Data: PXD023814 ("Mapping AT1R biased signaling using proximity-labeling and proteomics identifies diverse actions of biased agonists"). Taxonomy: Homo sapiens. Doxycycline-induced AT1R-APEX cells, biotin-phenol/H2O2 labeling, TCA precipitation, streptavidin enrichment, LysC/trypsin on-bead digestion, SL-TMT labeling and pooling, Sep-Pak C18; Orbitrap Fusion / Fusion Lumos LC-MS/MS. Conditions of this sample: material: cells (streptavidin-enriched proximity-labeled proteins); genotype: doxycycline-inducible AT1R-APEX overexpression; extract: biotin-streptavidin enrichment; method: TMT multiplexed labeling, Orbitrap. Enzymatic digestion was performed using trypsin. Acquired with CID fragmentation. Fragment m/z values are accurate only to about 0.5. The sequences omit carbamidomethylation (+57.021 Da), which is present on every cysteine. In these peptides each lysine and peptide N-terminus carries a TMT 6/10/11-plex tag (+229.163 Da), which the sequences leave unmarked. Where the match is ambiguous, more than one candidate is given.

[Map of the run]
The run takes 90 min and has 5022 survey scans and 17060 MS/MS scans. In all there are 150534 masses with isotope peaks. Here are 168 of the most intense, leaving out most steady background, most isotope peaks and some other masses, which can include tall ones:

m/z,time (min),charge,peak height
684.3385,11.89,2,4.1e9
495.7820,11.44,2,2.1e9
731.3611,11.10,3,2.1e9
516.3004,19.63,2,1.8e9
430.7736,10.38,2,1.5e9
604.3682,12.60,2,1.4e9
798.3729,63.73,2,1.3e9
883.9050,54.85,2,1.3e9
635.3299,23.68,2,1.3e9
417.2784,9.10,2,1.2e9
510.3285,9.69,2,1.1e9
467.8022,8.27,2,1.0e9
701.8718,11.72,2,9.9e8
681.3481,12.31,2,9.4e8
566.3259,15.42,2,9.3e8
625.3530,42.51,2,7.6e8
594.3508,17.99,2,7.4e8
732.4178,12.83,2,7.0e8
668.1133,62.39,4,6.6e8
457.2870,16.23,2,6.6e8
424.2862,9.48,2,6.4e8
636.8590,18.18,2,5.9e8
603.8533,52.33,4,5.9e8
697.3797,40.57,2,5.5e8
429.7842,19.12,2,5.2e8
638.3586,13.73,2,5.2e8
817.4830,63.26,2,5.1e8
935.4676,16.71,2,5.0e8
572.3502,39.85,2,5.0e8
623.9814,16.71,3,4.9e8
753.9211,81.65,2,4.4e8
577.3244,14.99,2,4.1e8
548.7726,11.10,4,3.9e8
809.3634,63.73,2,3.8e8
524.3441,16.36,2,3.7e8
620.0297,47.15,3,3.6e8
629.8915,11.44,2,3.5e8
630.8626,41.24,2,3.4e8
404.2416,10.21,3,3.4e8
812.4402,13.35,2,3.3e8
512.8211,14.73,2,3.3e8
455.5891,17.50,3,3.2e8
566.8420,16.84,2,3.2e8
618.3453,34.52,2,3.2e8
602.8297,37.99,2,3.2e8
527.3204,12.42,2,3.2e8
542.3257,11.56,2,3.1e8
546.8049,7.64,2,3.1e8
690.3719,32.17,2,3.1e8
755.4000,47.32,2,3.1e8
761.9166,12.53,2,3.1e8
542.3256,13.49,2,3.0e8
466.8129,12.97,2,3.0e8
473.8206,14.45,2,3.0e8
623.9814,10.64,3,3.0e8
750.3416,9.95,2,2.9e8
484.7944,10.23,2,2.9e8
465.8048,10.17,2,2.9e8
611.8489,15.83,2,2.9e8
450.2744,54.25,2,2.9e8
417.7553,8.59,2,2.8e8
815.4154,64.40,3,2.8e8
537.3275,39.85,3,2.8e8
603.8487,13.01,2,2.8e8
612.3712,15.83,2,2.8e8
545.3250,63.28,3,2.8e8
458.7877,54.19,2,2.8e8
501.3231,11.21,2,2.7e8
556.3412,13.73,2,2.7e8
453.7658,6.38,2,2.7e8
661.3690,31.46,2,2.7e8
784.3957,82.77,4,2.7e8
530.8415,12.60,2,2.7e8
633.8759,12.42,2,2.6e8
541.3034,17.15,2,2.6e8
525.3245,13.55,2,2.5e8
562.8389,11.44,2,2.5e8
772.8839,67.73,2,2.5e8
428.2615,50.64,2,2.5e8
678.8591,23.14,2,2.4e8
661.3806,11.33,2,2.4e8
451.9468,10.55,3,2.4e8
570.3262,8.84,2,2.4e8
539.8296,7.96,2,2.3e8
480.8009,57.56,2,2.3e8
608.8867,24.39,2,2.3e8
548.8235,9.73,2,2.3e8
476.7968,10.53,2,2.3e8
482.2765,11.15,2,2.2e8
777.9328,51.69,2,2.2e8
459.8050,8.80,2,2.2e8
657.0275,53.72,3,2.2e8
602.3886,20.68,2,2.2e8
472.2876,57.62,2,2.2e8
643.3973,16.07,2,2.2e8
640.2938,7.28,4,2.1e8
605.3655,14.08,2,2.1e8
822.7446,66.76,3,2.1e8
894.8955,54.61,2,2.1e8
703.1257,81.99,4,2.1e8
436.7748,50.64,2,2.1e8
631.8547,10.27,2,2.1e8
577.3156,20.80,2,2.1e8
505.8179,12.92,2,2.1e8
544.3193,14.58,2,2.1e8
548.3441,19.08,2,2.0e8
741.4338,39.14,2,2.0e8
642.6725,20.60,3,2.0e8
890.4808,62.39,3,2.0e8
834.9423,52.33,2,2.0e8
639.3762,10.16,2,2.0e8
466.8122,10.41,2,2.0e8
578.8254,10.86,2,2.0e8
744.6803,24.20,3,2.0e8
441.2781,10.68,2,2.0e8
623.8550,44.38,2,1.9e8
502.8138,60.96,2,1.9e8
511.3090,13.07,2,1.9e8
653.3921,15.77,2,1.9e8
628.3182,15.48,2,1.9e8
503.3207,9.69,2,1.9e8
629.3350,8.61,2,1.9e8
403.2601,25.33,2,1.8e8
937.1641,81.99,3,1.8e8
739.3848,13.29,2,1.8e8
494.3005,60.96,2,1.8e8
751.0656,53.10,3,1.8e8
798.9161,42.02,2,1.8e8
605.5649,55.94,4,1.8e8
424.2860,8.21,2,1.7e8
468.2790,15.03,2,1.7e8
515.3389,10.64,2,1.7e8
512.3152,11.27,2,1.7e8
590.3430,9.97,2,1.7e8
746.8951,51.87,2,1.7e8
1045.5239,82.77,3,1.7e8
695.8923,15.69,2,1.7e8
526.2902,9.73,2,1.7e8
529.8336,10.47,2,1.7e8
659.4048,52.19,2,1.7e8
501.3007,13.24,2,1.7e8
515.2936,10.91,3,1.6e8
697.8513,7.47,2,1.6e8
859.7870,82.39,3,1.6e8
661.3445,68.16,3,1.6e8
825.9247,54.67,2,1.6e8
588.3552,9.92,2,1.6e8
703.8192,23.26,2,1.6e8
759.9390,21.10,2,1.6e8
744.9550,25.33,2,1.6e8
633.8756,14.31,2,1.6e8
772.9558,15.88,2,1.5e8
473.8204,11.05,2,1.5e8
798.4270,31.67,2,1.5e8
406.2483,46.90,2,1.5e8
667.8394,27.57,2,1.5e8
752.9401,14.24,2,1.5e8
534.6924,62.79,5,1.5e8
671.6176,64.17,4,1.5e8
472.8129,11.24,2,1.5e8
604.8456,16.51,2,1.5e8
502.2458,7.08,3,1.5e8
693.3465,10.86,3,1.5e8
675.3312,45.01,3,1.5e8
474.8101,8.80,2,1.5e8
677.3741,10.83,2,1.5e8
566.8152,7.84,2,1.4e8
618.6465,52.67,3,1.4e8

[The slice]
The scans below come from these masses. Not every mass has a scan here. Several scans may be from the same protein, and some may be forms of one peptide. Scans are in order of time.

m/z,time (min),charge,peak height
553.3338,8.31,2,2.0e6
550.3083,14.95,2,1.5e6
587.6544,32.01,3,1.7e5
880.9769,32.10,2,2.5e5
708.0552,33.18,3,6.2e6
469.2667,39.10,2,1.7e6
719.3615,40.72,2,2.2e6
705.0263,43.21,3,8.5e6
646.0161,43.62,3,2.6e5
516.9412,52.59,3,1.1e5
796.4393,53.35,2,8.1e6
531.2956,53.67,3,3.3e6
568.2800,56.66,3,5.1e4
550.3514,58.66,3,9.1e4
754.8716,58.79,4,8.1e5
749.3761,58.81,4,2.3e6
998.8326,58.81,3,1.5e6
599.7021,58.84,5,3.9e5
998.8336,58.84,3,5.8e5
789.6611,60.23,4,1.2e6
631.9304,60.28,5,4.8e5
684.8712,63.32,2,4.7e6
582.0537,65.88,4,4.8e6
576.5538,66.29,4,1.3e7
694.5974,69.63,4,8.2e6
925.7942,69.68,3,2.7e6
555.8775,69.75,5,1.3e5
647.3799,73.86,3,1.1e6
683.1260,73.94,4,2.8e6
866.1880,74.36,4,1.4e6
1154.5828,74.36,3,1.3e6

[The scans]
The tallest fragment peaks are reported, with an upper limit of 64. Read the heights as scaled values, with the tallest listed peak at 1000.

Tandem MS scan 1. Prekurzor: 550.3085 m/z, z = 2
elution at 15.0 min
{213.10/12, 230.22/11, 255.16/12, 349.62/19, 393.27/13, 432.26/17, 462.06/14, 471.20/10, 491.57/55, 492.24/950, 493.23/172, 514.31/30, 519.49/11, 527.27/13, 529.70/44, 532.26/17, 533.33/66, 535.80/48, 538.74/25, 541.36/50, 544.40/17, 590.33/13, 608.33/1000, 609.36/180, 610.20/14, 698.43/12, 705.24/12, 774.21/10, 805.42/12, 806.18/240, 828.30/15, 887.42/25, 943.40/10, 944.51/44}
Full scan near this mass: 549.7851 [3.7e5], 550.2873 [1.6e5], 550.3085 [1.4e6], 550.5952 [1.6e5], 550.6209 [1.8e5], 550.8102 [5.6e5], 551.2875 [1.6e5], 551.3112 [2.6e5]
Peak identities: 608.33 y6 | 492.24 b2 | 541.36 parent-H2O²⁺ | 493.23 b2 M+1 | 609.36 y6 M+1
Match: FDPPAAPR, probability 85%
From: Taperin (TPRN, Q4KMQ1)

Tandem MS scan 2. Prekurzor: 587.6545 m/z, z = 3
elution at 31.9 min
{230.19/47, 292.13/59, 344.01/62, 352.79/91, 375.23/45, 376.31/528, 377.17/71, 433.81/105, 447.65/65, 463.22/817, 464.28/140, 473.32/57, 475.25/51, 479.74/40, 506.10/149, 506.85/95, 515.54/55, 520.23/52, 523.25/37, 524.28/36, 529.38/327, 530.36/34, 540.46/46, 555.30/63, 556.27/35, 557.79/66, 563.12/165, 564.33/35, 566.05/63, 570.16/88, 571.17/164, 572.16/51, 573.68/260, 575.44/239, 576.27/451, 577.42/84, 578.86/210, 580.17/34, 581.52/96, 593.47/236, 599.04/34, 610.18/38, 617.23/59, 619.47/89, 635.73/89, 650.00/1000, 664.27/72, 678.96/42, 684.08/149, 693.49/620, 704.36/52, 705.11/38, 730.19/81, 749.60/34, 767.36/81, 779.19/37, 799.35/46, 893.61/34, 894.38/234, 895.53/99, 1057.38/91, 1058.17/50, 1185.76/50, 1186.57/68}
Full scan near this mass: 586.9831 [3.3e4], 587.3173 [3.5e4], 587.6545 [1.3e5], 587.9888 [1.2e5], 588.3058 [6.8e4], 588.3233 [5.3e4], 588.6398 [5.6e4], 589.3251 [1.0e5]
Peak identities: 376.31 y1 | 463.22 y2 | 576.27 y3 | 704.36 y4 | 352.79 y4²⁺ | 563.12 b3 | 664.27 b4 | 779.19 b5 | 894.38 b6 | 447.65 b6²⁺ | 1057.38 b7 | 529.38 b7²⁺ | 593.47 b8²⁺ | 650.00 b9²⁺ | 693.49 b10²⁺ | 520.23 b7-H2O²⁺ | 377.17 y1 M+1 | 577.42 y3 M+1 | 895.53 b6 M+1
Match: YAVTDDYQLSK, probability 99%
From: MAP kinase-activated protein kinase 3 (MAPKAPK3, Q16644)

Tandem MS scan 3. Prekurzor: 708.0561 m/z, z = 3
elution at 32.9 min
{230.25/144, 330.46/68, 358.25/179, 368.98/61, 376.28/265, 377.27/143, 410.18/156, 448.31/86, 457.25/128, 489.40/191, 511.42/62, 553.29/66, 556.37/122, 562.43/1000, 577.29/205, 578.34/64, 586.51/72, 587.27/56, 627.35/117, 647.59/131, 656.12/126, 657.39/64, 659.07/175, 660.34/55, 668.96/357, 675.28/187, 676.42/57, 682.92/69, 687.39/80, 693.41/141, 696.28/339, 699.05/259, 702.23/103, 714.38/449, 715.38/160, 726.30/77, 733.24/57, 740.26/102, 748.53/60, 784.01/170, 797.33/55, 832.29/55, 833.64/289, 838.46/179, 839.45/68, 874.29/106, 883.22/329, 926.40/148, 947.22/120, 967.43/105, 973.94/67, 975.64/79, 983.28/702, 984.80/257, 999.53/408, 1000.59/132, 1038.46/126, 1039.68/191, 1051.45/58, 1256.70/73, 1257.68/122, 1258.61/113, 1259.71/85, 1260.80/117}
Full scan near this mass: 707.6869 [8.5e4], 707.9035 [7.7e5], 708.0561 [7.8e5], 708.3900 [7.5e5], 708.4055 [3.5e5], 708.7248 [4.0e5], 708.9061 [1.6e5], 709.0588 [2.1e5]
Peak identities: no ion series assigned
Match: unassigned

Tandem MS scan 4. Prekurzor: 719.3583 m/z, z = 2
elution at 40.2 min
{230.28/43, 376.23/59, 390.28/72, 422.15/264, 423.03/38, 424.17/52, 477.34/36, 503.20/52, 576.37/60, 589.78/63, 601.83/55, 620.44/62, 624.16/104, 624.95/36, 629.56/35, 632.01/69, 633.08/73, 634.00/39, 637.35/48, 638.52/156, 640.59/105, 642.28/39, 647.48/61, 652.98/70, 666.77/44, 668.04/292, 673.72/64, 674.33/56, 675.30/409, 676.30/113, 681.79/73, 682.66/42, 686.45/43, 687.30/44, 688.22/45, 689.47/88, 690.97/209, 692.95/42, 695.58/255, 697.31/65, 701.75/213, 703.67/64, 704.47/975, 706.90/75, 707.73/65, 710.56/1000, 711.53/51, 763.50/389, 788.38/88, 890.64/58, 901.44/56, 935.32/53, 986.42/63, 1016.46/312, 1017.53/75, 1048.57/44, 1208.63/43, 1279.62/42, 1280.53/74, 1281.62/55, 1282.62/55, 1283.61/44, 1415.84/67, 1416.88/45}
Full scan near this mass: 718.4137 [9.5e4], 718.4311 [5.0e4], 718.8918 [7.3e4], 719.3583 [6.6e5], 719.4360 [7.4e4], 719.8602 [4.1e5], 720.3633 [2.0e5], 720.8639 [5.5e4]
Peak identities: 422.15 y3 | 763.50 y6 | 935.32 y8 | 1048.57 y9 | 390.28 b1 | 503.20 b2 | 675.30 b4 | 788.38 b5 | 901.44 b6 | 1016.46 b7 | 710.56 parent-H2O²⁺ | 423.03 y3 M+1 | 676.30 b4 M+1 | 1017.53 b7 M+1
Match: CLGDLLDCSR, probability 90%
From: Leucine-rich repeats and immunoglobulin-like domains protein 3 (LRIG3, Q6UXM1)

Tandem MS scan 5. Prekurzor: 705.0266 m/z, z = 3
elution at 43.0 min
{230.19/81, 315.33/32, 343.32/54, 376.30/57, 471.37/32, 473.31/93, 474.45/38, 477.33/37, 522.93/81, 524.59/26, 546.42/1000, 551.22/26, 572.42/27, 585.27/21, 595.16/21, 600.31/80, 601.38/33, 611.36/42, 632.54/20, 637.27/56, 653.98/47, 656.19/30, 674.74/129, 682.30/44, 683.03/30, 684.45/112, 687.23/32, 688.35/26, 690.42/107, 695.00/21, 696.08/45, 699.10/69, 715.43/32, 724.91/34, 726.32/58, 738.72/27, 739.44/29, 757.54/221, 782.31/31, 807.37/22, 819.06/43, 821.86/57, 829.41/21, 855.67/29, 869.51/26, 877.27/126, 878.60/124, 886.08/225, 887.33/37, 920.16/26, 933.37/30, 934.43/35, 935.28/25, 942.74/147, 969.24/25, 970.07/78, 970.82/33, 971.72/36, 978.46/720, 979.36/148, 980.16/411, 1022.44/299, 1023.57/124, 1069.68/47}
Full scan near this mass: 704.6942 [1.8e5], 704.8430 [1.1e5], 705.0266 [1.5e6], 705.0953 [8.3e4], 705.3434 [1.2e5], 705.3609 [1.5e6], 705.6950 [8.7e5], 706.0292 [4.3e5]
Peak identities: 376.30 y1 | 477.33 y2 | 637.27 y3 | 807.37 y5 | 1069.68 y7 | 757.54 y11²⁺ | 821.86 y12²⁺ | 886.08 y13²⁺ | 343.32 b1 | 471.37 b2 | 600.31 b3 | 687.23 b4 | 522.93 b7²⁺ | 877.27 y13-H2O²⁺ or y13-NH3²⁺ | 601.38 b3 M+1
Match: IQESYGDVYGICTK with a sodium ion in place of a proton (+21.982 Da) (unlocalised), probability 90%
From: Plasma membrane calcium-transporting ATPase 1 (ATP2B1, P20020)

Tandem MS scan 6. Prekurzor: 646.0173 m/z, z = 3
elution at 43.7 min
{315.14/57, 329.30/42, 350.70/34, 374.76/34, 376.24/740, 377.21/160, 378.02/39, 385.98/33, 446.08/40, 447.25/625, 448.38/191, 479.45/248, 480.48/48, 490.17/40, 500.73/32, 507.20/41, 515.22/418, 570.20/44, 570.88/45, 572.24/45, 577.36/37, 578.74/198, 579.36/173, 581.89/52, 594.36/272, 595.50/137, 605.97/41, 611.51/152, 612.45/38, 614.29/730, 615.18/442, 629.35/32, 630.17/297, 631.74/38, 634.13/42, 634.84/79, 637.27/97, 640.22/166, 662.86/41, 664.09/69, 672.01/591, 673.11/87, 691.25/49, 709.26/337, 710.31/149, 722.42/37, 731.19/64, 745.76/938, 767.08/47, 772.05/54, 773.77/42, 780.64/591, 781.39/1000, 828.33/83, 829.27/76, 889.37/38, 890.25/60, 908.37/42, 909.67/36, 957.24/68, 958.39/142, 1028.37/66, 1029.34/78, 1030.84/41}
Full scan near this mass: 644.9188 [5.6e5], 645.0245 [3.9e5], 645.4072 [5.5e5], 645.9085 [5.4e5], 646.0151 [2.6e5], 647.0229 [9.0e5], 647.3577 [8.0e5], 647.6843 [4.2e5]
Peak identities: 376.24 y1 | 447.25 y2 | 594.36 y3 | 709.26 y4 | 908.37 y6 | 490.17 y7²⁺ | 329.30 b1 | 515.22 b2 | 629.35 b3 | 828.33 b5 | 479.45 b6²⁺ | 578.74 b8²⁺ | 614.29 b9²⁺ | 672.01 b10²⁺ | 745.76 b11²⁺ | 780.64 b12²⁺ | 640.22 parent-H2O³⁺ | 377.21 y1 M+1 | 448.38 y2 M+1 | 595.50 y3 M+1 | 710.31 y4 M+1
Match: VWNAQEAQADFAK, probability 99%
From: AH receptor-interacting protein (AIP, O00170)

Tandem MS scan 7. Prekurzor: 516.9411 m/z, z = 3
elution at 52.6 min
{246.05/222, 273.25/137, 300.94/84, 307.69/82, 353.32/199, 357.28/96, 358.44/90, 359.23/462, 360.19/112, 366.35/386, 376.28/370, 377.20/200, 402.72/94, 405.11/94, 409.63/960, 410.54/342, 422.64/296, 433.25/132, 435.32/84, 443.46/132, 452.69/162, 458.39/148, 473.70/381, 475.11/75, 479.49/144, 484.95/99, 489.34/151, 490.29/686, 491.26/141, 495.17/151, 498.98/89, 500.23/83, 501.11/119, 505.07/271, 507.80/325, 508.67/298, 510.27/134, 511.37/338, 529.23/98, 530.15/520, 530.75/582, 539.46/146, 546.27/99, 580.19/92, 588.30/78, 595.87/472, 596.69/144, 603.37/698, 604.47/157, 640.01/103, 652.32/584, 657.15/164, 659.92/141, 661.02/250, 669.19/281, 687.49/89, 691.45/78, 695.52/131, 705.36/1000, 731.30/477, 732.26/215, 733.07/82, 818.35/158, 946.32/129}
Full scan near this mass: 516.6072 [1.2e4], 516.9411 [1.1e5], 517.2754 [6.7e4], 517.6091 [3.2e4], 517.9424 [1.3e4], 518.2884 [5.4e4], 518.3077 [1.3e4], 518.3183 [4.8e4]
Peak identities: 490.29 y4 | 603.37 y5 | 731.30 y6 | 366.35 y6²⁺ | 458.39 y8²⁺ | 705.36 b4 | 818.35 b5 | 409.63 b5²⁺ | 473.70 b6²⁺ | 530.75 b7²⁺ | 652.32 b9²⁺ | 359.23 y3 or b1 | 595.87 y10²⁺ or b8²⁺ | 491.26 y4 M+1 | 604.47 y5 M+1 | 732.26 y6 M+1
Match: EDCALQLMLAR, probability 99%
From: Pericentrin (PCNT, O95613)

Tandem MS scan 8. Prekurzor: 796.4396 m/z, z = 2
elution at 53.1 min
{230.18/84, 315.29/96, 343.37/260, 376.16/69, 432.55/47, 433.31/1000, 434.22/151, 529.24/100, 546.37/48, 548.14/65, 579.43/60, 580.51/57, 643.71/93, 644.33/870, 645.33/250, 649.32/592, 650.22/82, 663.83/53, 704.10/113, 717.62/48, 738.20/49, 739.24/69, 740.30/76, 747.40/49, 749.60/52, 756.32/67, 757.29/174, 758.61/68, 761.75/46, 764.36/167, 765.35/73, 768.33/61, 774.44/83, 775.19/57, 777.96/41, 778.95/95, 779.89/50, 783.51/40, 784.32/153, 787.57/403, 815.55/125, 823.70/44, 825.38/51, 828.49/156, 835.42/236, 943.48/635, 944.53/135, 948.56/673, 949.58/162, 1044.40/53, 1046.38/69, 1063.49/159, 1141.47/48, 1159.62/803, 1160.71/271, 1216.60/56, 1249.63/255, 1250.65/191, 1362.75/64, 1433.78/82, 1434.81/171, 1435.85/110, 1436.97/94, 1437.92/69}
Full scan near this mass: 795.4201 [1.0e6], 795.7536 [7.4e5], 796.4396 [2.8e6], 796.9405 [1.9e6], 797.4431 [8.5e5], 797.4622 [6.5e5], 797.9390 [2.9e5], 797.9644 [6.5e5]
Peak identities: 376.16 y1 | 433.31 y2 | 649.32 y4 | 764.36 y5 | 835.42 y6 | 948.56 y7 | 1063.49 y8 | 1249.63 y9 | 343.37 b1 | 529.24 b2 | 644.33 b3 | 757.29 b4 | 828.49 b5 | 943.48 b6 | 1044.40 b7 | 1159.62 b8 | 1216.60 b9 | 747.40 y5-NH3 | 1141.47 b8-H2O | 315.29 a1 | 787.57 parent-H2O²⁺ | 434.22 y2 M+1 | 645.33 b3 M+1 | 650.22 y4 M+1 | 765.35 y5 M+1 | 944.53 b6 M+1 | 949.58 y7 M+1 | 1160.71 b8 M+1 | 1250.65 y9 M+1
Match: IWDLADTDGK, probability 99%
From: Epidermal growth factor receptor substrate 15 (EPS15, P42566)

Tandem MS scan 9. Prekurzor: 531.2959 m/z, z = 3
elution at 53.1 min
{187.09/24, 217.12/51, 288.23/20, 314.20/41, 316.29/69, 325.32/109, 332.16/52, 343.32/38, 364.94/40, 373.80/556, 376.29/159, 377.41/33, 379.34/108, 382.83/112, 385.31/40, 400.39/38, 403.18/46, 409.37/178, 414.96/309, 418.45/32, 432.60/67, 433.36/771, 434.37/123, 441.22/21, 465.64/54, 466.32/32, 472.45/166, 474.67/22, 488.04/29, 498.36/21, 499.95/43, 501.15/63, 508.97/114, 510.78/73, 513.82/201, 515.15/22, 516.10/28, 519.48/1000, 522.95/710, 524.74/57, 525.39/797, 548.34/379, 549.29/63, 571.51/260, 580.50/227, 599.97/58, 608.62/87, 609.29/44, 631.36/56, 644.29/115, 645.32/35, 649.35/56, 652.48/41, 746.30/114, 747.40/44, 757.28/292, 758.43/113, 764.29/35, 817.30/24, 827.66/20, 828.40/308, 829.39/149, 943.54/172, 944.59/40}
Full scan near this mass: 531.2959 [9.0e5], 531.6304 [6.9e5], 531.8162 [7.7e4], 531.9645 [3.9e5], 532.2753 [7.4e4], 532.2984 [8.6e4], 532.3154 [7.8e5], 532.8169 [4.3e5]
Same neutral mass as scan 8, at another charge and at about the same time. Shared peaks include scan 8's b3, b4, b5, b6, y1, y2, y4 and y5.
Peak identities: 376.29 y1 | 433.36 y2 | 548.34 y3 | 649.35 y4 | 325.32 y4²⁺ | 764.29 y5 | 382.83 y5²⁺ | 418.45 y6²⁺ | 343.32 b1 | 644.29 b3 | 757.28 b4 | 379.34 b4²⁺ | 828.40 b5 | 414.96 b5²⁺ | 943.54 b6 | 472.45 b6²⁺ | 522.95 b7²⁺ | 580.50 b8²⁺ | 608.62 b9²⁺ | 631.36 y4-H2O | 373.80 y5-H2O²⁺ | 409.37 y6-H2O²⁺ | 513.82 b7-H2O²⁺ | 571.51 b8-H2O²⁺ | 525.39 parent-H2O³⁺ | 377.41 y1 M+1 | 434.37 y2 M+1 | 549.29 y3 M+1 | 645.32 b3 M+1 | 758.43 b4 M+1 | 829.39 b5 M+1 | 944.59 b6 M+1
Match: IWDLADTDGK, probability 99%
From: Epidermal growth factor receptor substrate 15 (EPS15, P42566)

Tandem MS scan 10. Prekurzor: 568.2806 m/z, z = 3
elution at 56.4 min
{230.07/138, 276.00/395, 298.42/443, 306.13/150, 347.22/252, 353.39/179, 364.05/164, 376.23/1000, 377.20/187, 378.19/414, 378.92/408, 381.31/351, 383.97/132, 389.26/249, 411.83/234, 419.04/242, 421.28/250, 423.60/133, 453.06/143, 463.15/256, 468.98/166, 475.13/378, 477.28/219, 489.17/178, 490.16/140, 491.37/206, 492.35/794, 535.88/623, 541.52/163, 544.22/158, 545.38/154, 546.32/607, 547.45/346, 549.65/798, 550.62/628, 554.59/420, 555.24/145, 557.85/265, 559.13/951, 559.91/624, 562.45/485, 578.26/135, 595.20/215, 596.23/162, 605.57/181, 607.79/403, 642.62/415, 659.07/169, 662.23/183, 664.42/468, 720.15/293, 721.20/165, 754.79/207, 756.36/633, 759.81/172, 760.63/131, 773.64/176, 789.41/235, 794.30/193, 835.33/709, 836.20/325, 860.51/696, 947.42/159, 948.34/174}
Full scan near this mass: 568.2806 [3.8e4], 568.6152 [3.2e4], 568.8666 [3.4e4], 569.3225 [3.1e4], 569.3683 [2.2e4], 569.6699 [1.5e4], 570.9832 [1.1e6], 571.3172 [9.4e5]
Peak identities: 306.13 y2 | 835.33 y6 | 948.34 y7 | 475.13 y7²⁺ | 554.59 y8²⁺ | 595.20 b3 | 298.42 b3²⁺ | 378.19 b4²⁺ | 492.35 b6²⁺ | 549.65 b7²⁺ | 642.62 b8²⁺ | 562.45 parent-H2O³⁺ | 836.20 y6 M+1
Match: HLDCIDDWLMR, probability 99%
From: RING finger protein 11 (RNF11, Q9Y3C5)

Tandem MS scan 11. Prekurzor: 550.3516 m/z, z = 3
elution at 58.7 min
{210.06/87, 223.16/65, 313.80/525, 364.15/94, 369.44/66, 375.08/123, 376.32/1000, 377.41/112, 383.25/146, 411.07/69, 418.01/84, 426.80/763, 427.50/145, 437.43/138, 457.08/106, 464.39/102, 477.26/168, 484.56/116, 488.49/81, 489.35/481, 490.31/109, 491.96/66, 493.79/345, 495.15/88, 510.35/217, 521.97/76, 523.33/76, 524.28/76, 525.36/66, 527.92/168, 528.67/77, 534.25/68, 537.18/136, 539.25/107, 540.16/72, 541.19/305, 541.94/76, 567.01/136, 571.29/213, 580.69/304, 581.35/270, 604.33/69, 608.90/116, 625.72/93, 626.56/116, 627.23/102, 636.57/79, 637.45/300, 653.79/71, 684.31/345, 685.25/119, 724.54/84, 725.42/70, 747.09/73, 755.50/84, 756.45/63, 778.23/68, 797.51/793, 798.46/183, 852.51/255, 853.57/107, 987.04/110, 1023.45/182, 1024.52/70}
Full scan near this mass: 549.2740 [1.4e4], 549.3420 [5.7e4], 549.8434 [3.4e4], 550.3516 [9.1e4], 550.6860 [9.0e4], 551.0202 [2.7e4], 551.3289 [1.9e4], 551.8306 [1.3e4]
Peak identities: 376.32 y1 | 489.35 y2 | 313.80 y3²⁺ | 755.50 y4 | 852.51 y5 | 426.80 y5²⁺ | 604.33 y8²⁺ | 653.79 y9²⁺ | 571.29 b3 | 684.31 b4 | 797.51 b5 | 580.69 b8²⁺ | 637.45 b9²⁺ | 377.41 y1 M+1 | 490.31 y2 M+1 | 685.25 b4 M+1 | 798.46 b5 M+1 | 853.57 y5 M+1
Match: IVEILPEHLK, probability 99%
From: Leucine-rich repeats and immunoglobulin-like domains protein 3 (LRIG3, Q6UXM1)

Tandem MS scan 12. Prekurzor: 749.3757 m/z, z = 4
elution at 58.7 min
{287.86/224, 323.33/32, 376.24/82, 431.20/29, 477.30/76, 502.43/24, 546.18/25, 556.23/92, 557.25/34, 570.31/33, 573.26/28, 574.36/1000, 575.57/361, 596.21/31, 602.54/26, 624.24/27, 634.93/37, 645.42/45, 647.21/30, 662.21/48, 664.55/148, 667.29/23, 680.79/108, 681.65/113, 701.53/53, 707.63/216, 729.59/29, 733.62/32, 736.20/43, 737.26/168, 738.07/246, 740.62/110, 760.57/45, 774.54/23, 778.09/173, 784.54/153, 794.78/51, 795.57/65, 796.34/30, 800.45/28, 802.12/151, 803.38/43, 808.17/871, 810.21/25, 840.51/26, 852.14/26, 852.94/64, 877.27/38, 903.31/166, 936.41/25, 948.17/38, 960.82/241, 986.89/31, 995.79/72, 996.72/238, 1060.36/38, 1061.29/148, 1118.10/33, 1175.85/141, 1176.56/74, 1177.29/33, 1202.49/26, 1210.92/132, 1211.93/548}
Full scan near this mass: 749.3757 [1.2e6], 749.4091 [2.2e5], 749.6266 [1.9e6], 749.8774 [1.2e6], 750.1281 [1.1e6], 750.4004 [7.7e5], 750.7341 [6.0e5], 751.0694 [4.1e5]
Peak identities: 376.24 y1 | 477.30 y2 | 574.36 y3 | 287.86 y3²⁺ | 645.42 y4 | 760.57 y5 | 803.38 b5 | 680.79 b10²⁺ | 737.26 b11²⁺ | 903.31 b14²⁺ | 960.82 b15²⁺ | 1118.10 b18²⁺ | 1175.85 b19²⁺ | 1210.92 b20²⁺ | 556.23 y3-H2O | 557.25 y3-H2O M+1
Match: IEDSEPHIPLIDDTDAEDDAPTK, probability 99%
From: Plasma membrane calcium-transporting ATPase 1 (ATP2B1, P20020)

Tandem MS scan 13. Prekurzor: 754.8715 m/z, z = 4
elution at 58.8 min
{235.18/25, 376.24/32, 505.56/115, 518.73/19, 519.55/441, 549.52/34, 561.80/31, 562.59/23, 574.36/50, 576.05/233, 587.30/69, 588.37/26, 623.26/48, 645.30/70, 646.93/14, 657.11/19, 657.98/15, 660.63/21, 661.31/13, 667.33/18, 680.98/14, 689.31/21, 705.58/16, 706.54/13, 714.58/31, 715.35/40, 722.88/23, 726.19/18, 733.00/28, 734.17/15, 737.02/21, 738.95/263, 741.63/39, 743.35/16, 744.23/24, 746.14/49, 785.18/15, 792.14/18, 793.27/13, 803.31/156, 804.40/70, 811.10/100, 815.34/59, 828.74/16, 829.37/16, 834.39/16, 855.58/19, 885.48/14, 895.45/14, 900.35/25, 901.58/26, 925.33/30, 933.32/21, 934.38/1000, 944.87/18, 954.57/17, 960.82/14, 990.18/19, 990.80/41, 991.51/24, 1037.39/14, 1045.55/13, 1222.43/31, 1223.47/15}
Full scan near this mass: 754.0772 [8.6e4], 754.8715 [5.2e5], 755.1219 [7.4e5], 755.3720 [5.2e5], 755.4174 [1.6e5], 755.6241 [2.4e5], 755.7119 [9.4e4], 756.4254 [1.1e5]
Peak identities: no ion series assigned
Match: none found

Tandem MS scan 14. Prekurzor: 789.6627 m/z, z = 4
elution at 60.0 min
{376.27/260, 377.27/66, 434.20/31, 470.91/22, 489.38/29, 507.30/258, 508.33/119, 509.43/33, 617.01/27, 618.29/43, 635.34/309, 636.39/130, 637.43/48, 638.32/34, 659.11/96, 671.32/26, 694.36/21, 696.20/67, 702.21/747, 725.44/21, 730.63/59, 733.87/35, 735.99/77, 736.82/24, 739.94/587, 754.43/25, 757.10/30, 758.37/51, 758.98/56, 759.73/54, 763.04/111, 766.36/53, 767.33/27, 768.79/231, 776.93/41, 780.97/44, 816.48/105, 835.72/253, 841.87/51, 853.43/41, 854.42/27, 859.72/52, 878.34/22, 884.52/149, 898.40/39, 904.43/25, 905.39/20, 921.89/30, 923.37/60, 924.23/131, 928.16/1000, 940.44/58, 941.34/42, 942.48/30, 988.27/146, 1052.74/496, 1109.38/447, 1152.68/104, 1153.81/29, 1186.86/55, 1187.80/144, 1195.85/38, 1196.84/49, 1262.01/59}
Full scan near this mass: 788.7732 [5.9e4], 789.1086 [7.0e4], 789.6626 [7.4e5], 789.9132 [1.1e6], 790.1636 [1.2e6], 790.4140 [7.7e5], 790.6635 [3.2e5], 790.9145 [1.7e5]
Peak identities: 376.27 y1 | 507.30 y2 | 635.34 y3 | 766.36 y4 | 853.43 y5 | 940.44 y6 | 671.32 b4 | 1195.85 b19²⁺ | 377.27 y1 M+1 | 508.33 y2 M+1 | 636.39 y3 M+1 | 767.33 y4 M+1 | 854.42 y5 M+1 | 941.34 y6 M+1
Match: AQLEPLQQHLQDSQQEISSMQMK, probability 99%
From: Epidermal growth factor receptor substrate 15 (EPS15, P42566)

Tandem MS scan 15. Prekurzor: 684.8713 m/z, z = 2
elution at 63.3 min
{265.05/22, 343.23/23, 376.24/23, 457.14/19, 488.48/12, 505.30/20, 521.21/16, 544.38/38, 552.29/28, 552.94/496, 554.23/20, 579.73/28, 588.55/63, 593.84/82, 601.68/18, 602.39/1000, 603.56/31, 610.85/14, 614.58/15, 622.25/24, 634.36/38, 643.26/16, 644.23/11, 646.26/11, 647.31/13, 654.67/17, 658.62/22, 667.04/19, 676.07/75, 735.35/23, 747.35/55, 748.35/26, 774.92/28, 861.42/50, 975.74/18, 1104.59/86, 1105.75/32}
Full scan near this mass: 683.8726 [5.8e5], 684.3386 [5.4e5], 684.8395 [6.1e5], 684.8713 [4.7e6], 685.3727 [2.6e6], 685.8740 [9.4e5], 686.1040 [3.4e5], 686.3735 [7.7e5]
Peak identities: 265.05 y2 | 622.25 y5 | 735.35 y6 | 634.36 b3 | 747.35 b4 | 861.42 b5 | 1104.59 b7 | 376.24 y3-H2O | 676.07 parent-H2O²⁺ | 748.35 b4 M+1 | 1105.75 b7 M+1
Match: YQILNNEVF, probability 90%
From: Cytoplasmic FMR1-interacting protein 2 (CYFIP2, Q96F07)

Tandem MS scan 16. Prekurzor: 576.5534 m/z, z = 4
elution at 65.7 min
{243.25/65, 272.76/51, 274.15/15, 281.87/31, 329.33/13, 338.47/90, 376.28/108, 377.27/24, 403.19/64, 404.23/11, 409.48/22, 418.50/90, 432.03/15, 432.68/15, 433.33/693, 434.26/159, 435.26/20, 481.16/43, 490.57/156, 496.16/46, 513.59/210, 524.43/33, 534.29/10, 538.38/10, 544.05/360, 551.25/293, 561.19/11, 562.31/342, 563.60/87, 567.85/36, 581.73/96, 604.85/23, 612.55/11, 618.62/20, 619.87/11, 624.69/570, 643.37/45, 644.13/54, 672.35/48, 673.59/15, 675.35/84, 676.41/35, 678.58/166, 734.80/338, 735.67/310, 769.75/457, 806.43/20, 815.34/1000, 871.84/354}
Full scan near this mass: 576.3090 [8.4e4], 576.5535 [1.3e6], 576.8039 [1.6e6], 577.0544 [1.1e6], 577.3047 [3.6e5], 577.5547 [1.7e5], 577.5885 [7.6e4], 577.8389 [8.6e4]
Peak identities: 376.28 y1 | 433.33 y2 | 562.31 y3 | 281.87 y3²⁺ | 675.35 y4 | 338.47 y4²⁺ | 418.50 y5²⁺ | 604.85 b9²⁺ | 678.58 b10²⁺ | 734.80 b11²⁺ | 815.34 b12²⁺ | 871.84 b13²⁺ | 377.27 y1 M+1 | 434.26 y2 M+1 | 676.41 y4 M+1
Match: CGILHPGEDFLCLEGK, probability 65%; alternatively CGIIHPGEDFLCLEGK, probability 30%
From: Plasma membrane calcium-transporting ATPase 1 (ATP2B1, P20020) (or a close relative)

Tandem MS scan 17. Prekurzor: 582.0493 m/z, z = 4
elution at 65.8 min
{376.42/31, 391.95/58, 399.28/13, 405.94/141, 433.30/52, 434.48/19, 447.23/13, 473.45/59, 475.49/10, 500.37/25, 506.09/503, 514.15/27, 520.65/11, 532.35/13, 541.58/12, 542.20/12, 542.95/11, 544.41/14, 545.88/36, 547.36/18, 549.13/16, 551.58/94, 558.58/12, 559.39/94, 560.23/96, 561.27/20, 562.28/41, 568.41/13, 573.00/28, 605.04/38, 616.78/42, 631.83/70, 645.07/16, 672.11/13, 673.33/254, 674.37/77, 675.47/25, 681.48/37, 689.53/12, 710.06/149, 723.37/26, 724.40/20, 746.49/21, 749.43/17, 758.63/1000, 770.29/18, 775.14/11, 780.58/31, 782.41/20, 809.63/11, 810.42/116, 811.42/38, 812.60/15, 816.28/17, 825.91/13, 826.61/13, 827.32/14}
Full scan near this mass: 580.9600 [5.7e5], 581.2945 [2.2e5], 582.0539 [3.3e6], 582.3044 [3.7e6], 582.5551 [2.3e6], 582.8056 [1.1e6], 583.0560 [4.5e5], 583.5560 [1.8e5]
Peak identities: no ion series assigned
Match: unidentified

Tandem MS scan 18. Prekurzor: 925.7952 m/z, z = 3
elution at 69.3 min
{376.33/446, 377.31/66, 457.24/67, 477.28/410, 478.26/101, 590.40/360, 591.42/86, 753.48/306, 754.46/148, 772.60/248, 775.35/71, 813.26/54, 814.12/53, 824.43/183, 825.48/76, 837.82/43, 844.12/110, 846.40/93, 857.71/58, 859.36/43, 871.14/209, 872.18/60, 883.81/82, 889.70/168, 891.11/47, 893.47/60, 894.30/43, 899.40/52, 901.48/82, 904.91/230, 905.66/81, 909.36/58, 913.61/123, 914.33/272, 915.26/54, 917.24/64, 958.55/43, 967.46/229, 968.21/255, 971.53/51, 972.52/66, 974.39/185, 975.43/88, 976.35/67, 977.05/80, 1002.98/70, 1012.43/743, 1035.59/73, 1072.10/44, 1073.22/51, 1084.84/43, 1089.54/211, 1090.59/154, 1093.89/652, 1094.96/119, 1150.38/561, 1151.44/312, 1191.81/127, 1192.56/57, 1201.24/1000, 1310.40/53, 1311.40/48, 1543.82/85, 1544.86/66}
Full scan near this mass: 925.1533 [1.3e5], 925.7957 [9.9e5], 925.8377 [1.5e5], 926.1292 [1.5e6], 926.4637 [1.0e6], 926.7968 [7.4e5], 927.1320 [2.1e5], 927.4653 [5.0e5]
Peak identities: 376.33 y1 | 477.28 y2 | 590.40 y3 | 753.48 y4 | 824.43 y5 | 971.53 y6 | 844.12 y12²⁺ | 901.48 y13²⁺ | 457.24 b2 | 775.35 b5 | 846.40 b6 | 974.39 b7 | 1089.54 b8 | 1543.82 b12 | 772.60 b12²⁺ | 1012.43 b16²⁺ | 1093.89 b17²⁺ | 1150.38 b18²⁺ | 967.46 b15-H2O²⁺ | 1002.98 b16-H2O²⁺ | 1191.81 b19-H2O²⁺ | 478.26 y2 M+1 | 591.42 y3 M+1 | 754.46 y4 M+1 | 825.48 y5 M+1 | 975.43 b7 M+1 | 1090.59 b8 M+1 | 1544.86 b12 M+1
Match: NISCAAQDPEDLCTFAYITK, probability 99%
From: Ankyrin repeat and SAM domain-containing protein 1A (ANKS1A, Q92625)

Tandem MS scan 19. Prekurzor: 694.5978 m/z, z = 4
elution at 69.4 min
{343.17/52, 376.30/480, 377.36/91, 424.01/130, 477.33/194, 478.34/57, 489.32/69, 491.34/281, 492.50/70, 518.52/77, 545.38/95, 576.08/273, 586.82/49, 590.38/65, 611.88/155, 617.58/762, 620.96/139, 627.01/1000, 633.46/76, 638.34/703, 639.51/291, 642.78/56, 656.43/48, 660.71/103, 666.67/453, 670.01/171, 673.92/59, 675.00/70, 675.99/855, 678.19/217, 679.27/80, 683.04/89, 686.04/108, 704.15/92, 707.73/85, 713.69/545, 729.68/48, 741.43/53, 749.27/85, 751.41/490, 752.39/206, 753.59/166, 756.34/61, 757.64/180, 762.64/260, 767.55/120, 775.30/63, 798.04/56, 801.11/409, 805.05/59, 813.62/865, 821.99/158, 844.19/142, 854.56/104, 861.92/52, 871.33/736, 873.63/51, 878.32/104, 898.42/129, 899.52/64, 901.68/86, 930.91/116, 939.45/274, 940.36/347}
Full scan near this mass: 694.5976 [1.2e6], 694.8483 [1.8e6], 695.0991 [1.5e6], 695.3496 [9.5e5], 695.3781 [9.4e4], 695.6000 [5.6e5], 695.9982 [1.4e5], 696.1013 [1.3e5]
Same neutral mass as scan 18, at another charge and at about the same time. Shared peaks include scan 18's b5, y1, y2, y3, y12²⁺ and y13²⁺.
Peak identities: 376.30 y1 | 477.33 y2 | 590.38 y3 | 844.19 y12²⁺ | 901.68 y13²⁺ | 775.30 b5 | 377.36 y1 M+1 | 478.34 y2 M+1
Match: NISCAAQDPEDLCTFAYITK, probability 90%
From: Ankyrin repeat and SAM domain-containing protein 1A (ANKS1A, Q92625)

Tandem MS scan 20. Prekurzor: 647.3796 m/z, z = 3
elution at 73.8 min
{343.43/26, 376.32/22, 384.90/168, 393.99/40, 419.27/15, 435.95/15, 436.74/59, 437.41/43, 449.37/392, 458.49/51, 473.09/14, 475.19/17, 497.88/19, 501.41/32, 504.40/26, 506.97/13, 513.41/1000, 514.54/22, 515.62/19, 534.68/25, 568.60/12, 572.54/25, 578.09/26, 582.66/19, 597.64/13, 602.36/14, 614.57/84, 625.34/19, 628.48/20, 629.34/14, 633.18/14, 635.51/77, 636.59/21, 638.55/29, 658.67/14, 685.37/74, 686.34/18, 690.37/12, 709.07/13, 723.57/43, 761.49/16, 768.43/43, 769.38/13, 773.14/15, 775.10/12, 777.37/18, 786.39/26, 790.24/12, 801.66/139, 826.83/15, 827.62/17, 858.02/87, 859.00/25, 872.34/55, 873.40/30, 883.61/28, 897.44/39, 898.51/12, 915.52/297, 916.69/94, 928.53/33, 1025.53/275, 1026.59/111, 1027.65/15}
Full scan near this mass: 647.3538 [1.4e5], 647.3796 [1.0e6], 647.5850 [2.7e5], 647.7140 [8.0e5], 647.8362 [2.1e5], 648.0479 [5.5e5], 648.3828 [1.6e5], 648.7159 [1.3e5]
Peak identities: 928.53 y8 | 1025.53 y9 | 513.41 y9²⁺ | 578.09 y10²⁺ | 501.41 b3 | 614.57 b4 | 685.37 b5 | 786.39 b6 | 915.52 b7 | 883.61 b15²⁺ | 768.43 b6-H2O | 897.44 b7-H2O | 686.34 b5 M+1 | 769.38 b6-H2O M+1 | 898.51 b7-H2O M+1 | 916.69 b7 M+1 | 1026.59 y9 M+1
Match: SLALATEPPTESLLLR, probability 90%
From: Plasma membrane calcium-transporting ATPase 1 (ATP2B1, P20020) (or a close relative)

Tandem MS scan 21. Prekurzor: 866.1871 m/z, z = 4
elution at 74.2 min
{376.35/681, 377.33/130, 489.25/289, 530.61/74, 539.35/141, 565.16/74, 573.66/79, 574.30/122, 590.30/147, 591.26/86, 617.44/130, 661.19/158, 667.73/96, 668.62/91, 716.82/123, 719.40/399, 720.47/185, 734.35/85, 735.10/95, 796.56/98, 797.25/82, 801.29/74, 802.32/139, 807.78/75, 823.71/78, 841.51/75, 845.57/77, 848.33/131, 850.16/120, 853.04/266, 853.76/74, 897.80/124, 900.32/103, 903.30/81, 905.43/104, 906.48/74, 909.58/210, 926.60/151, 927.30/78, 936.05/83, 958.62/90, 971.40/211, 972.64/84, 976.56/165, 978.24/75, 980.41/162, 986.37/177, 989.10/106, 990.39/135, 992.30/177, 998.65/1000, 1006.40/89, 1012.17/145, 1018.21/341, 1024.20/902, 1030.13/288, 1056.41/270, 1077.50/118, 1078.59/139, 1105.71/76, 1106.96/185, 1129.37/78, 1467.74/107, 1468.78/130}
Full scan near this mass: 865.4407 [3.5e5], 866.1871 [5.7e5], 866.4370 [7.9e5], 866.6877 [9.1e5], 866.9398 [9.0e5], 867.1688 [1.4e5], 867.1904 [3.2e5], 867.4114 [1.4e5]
Peak identities: 376.35 y1 | 489.25 y2 | 590.30 y3 | 719.40 y4 | 1006.40 y7 | 661.19 b4 | 976.56 b7 | 1077.50 b8 | 1467.74 b12 | 900.32 b15²⁺ | 971.40 b17²⁺ | 801.29 y5-NH3 | 989.10 y17-H2O²⁺ | 926.60 b16-H2O²⁺ | 905.43 y6 or b6 | 377.33 y1 M+1 | 720.47 y4 M+1
Match: QSTDPFATSSTDPFSAANNSSITSVETLK, probability 90%
From: Epidermal growth factor receptor substrate 15 (EPS15, P42566)

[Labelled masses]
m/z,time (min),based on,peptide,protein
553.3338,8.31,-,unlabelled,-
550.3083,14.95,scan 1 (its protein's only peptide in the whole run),FDPPAAPR,TPRN (rests on one peptide)
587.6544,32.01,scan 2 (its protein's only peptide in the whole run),YAVTDDYQLSK,MAPKAPK3 (rests on one peptide)
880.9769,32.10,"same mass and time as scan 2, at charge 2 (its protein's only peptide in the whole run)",YAVTDDYQLSK,MAPKAPK3 (rests on one peptide)
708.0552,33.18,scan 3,unlabelled,-
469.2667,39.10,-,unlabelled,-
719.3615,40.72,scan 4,CLGDLLDCSR,LRIG3
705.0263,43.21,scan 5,IQESYGDVYGICTK with a sodium ion in place of a proton (+21.982 Da); the site is not settled,ATP2B1
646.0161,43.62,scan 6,VWNAQEAQADFAK,AIP
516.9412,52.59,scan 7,EDCALQLMLAR,PCNT
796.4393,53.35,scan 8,IWDLADTDGK,EPS15
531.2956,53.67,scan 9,IWDLADTDGK,EPS15
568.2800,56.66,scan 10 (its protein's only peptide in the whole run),HLDCIDDWLMR,RNF11 (rests on one peptide)
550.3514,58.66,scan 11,IVEILPEHLK,LRIG3
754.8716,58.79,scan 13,unlabelled,-
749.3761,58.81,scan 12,IEDSEPHIPLIDDTDAEDDAPTK,ATP2B1
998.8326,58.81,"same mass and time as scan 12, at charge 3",IEDSEPHIPLIDDTDAEDDAPTK,ATP2B1
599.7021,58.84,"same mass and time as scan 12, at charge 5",IEDSEPHIPLIDDTDAEDDAPTK,ATP2B1
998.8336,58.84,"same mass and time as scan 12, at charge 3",IEDSEPHIPLIDDTDAEDDAPTK,ATP2B1
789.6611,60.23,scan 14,AQLEPLQQHLQDSQQEISSMQMK,EPS15
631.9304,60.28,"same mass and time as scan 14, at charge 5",AQLEPLQQHLQDSQQEISSMQMK,EPS15
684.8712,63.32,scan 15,YQILNNEVF,CYFIP2
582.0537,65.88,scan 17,unlabelled,-
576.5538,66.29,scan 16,CGILHPGEDFLCLEGK (I or L uncertain),ATP2B1 (or a close relative)
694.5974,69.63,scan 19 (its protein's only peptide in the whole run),NISCAAQDPEDLCTFAYITK,ANKS1A (rests on one peptide)
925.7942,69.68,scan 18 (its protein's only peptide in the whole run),NISCAAQDPEDLCTFAYITK,ANKS1A (rests on one peptide)
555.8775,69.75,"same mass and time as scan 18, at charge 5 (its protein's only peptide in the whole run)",NISCAAQDPEDLCTFAYITK,ANKS1A (rests on one peptide)
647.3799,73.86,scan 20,SLALATEPPTESLLLR,ATP2B1 (or a close relative)
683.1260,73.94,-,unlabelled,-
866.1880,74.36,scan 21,QSTDPFATSSTDPFSAANNSSITSVETLK,EPS15
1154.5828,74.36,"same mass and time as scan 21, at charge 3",QSTDPFATSSTDPFSAANNSSITSVETLK,EPS15

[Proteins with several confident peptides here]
- Scans 4 and 11: 2 peptides of Leucine-rich repeats and immunoglobulin-like domains protein 3 (LRIG3, Q6UXM1). These scans cover residues 53-62 and 133-142 of its 1119 residues.
- Scans 5, 12, 16 and 20: 4 peptides of Plasma membrane calcium-transporting ATPase 1 (ATP2B1, P20020). These scans cover residues 49-62, 722-737, 899-914 and 1152-1174 of its 1220 residues. 2 of the peptides could also come from a close relative.
- Scans 8, 9, 14 and 21: 3 peptides of Epidermal growth factor receptor substrate 15 (EPS15, P42566). These scans cover residues 56-65, 473-495 and 661-689 of its 896 residues.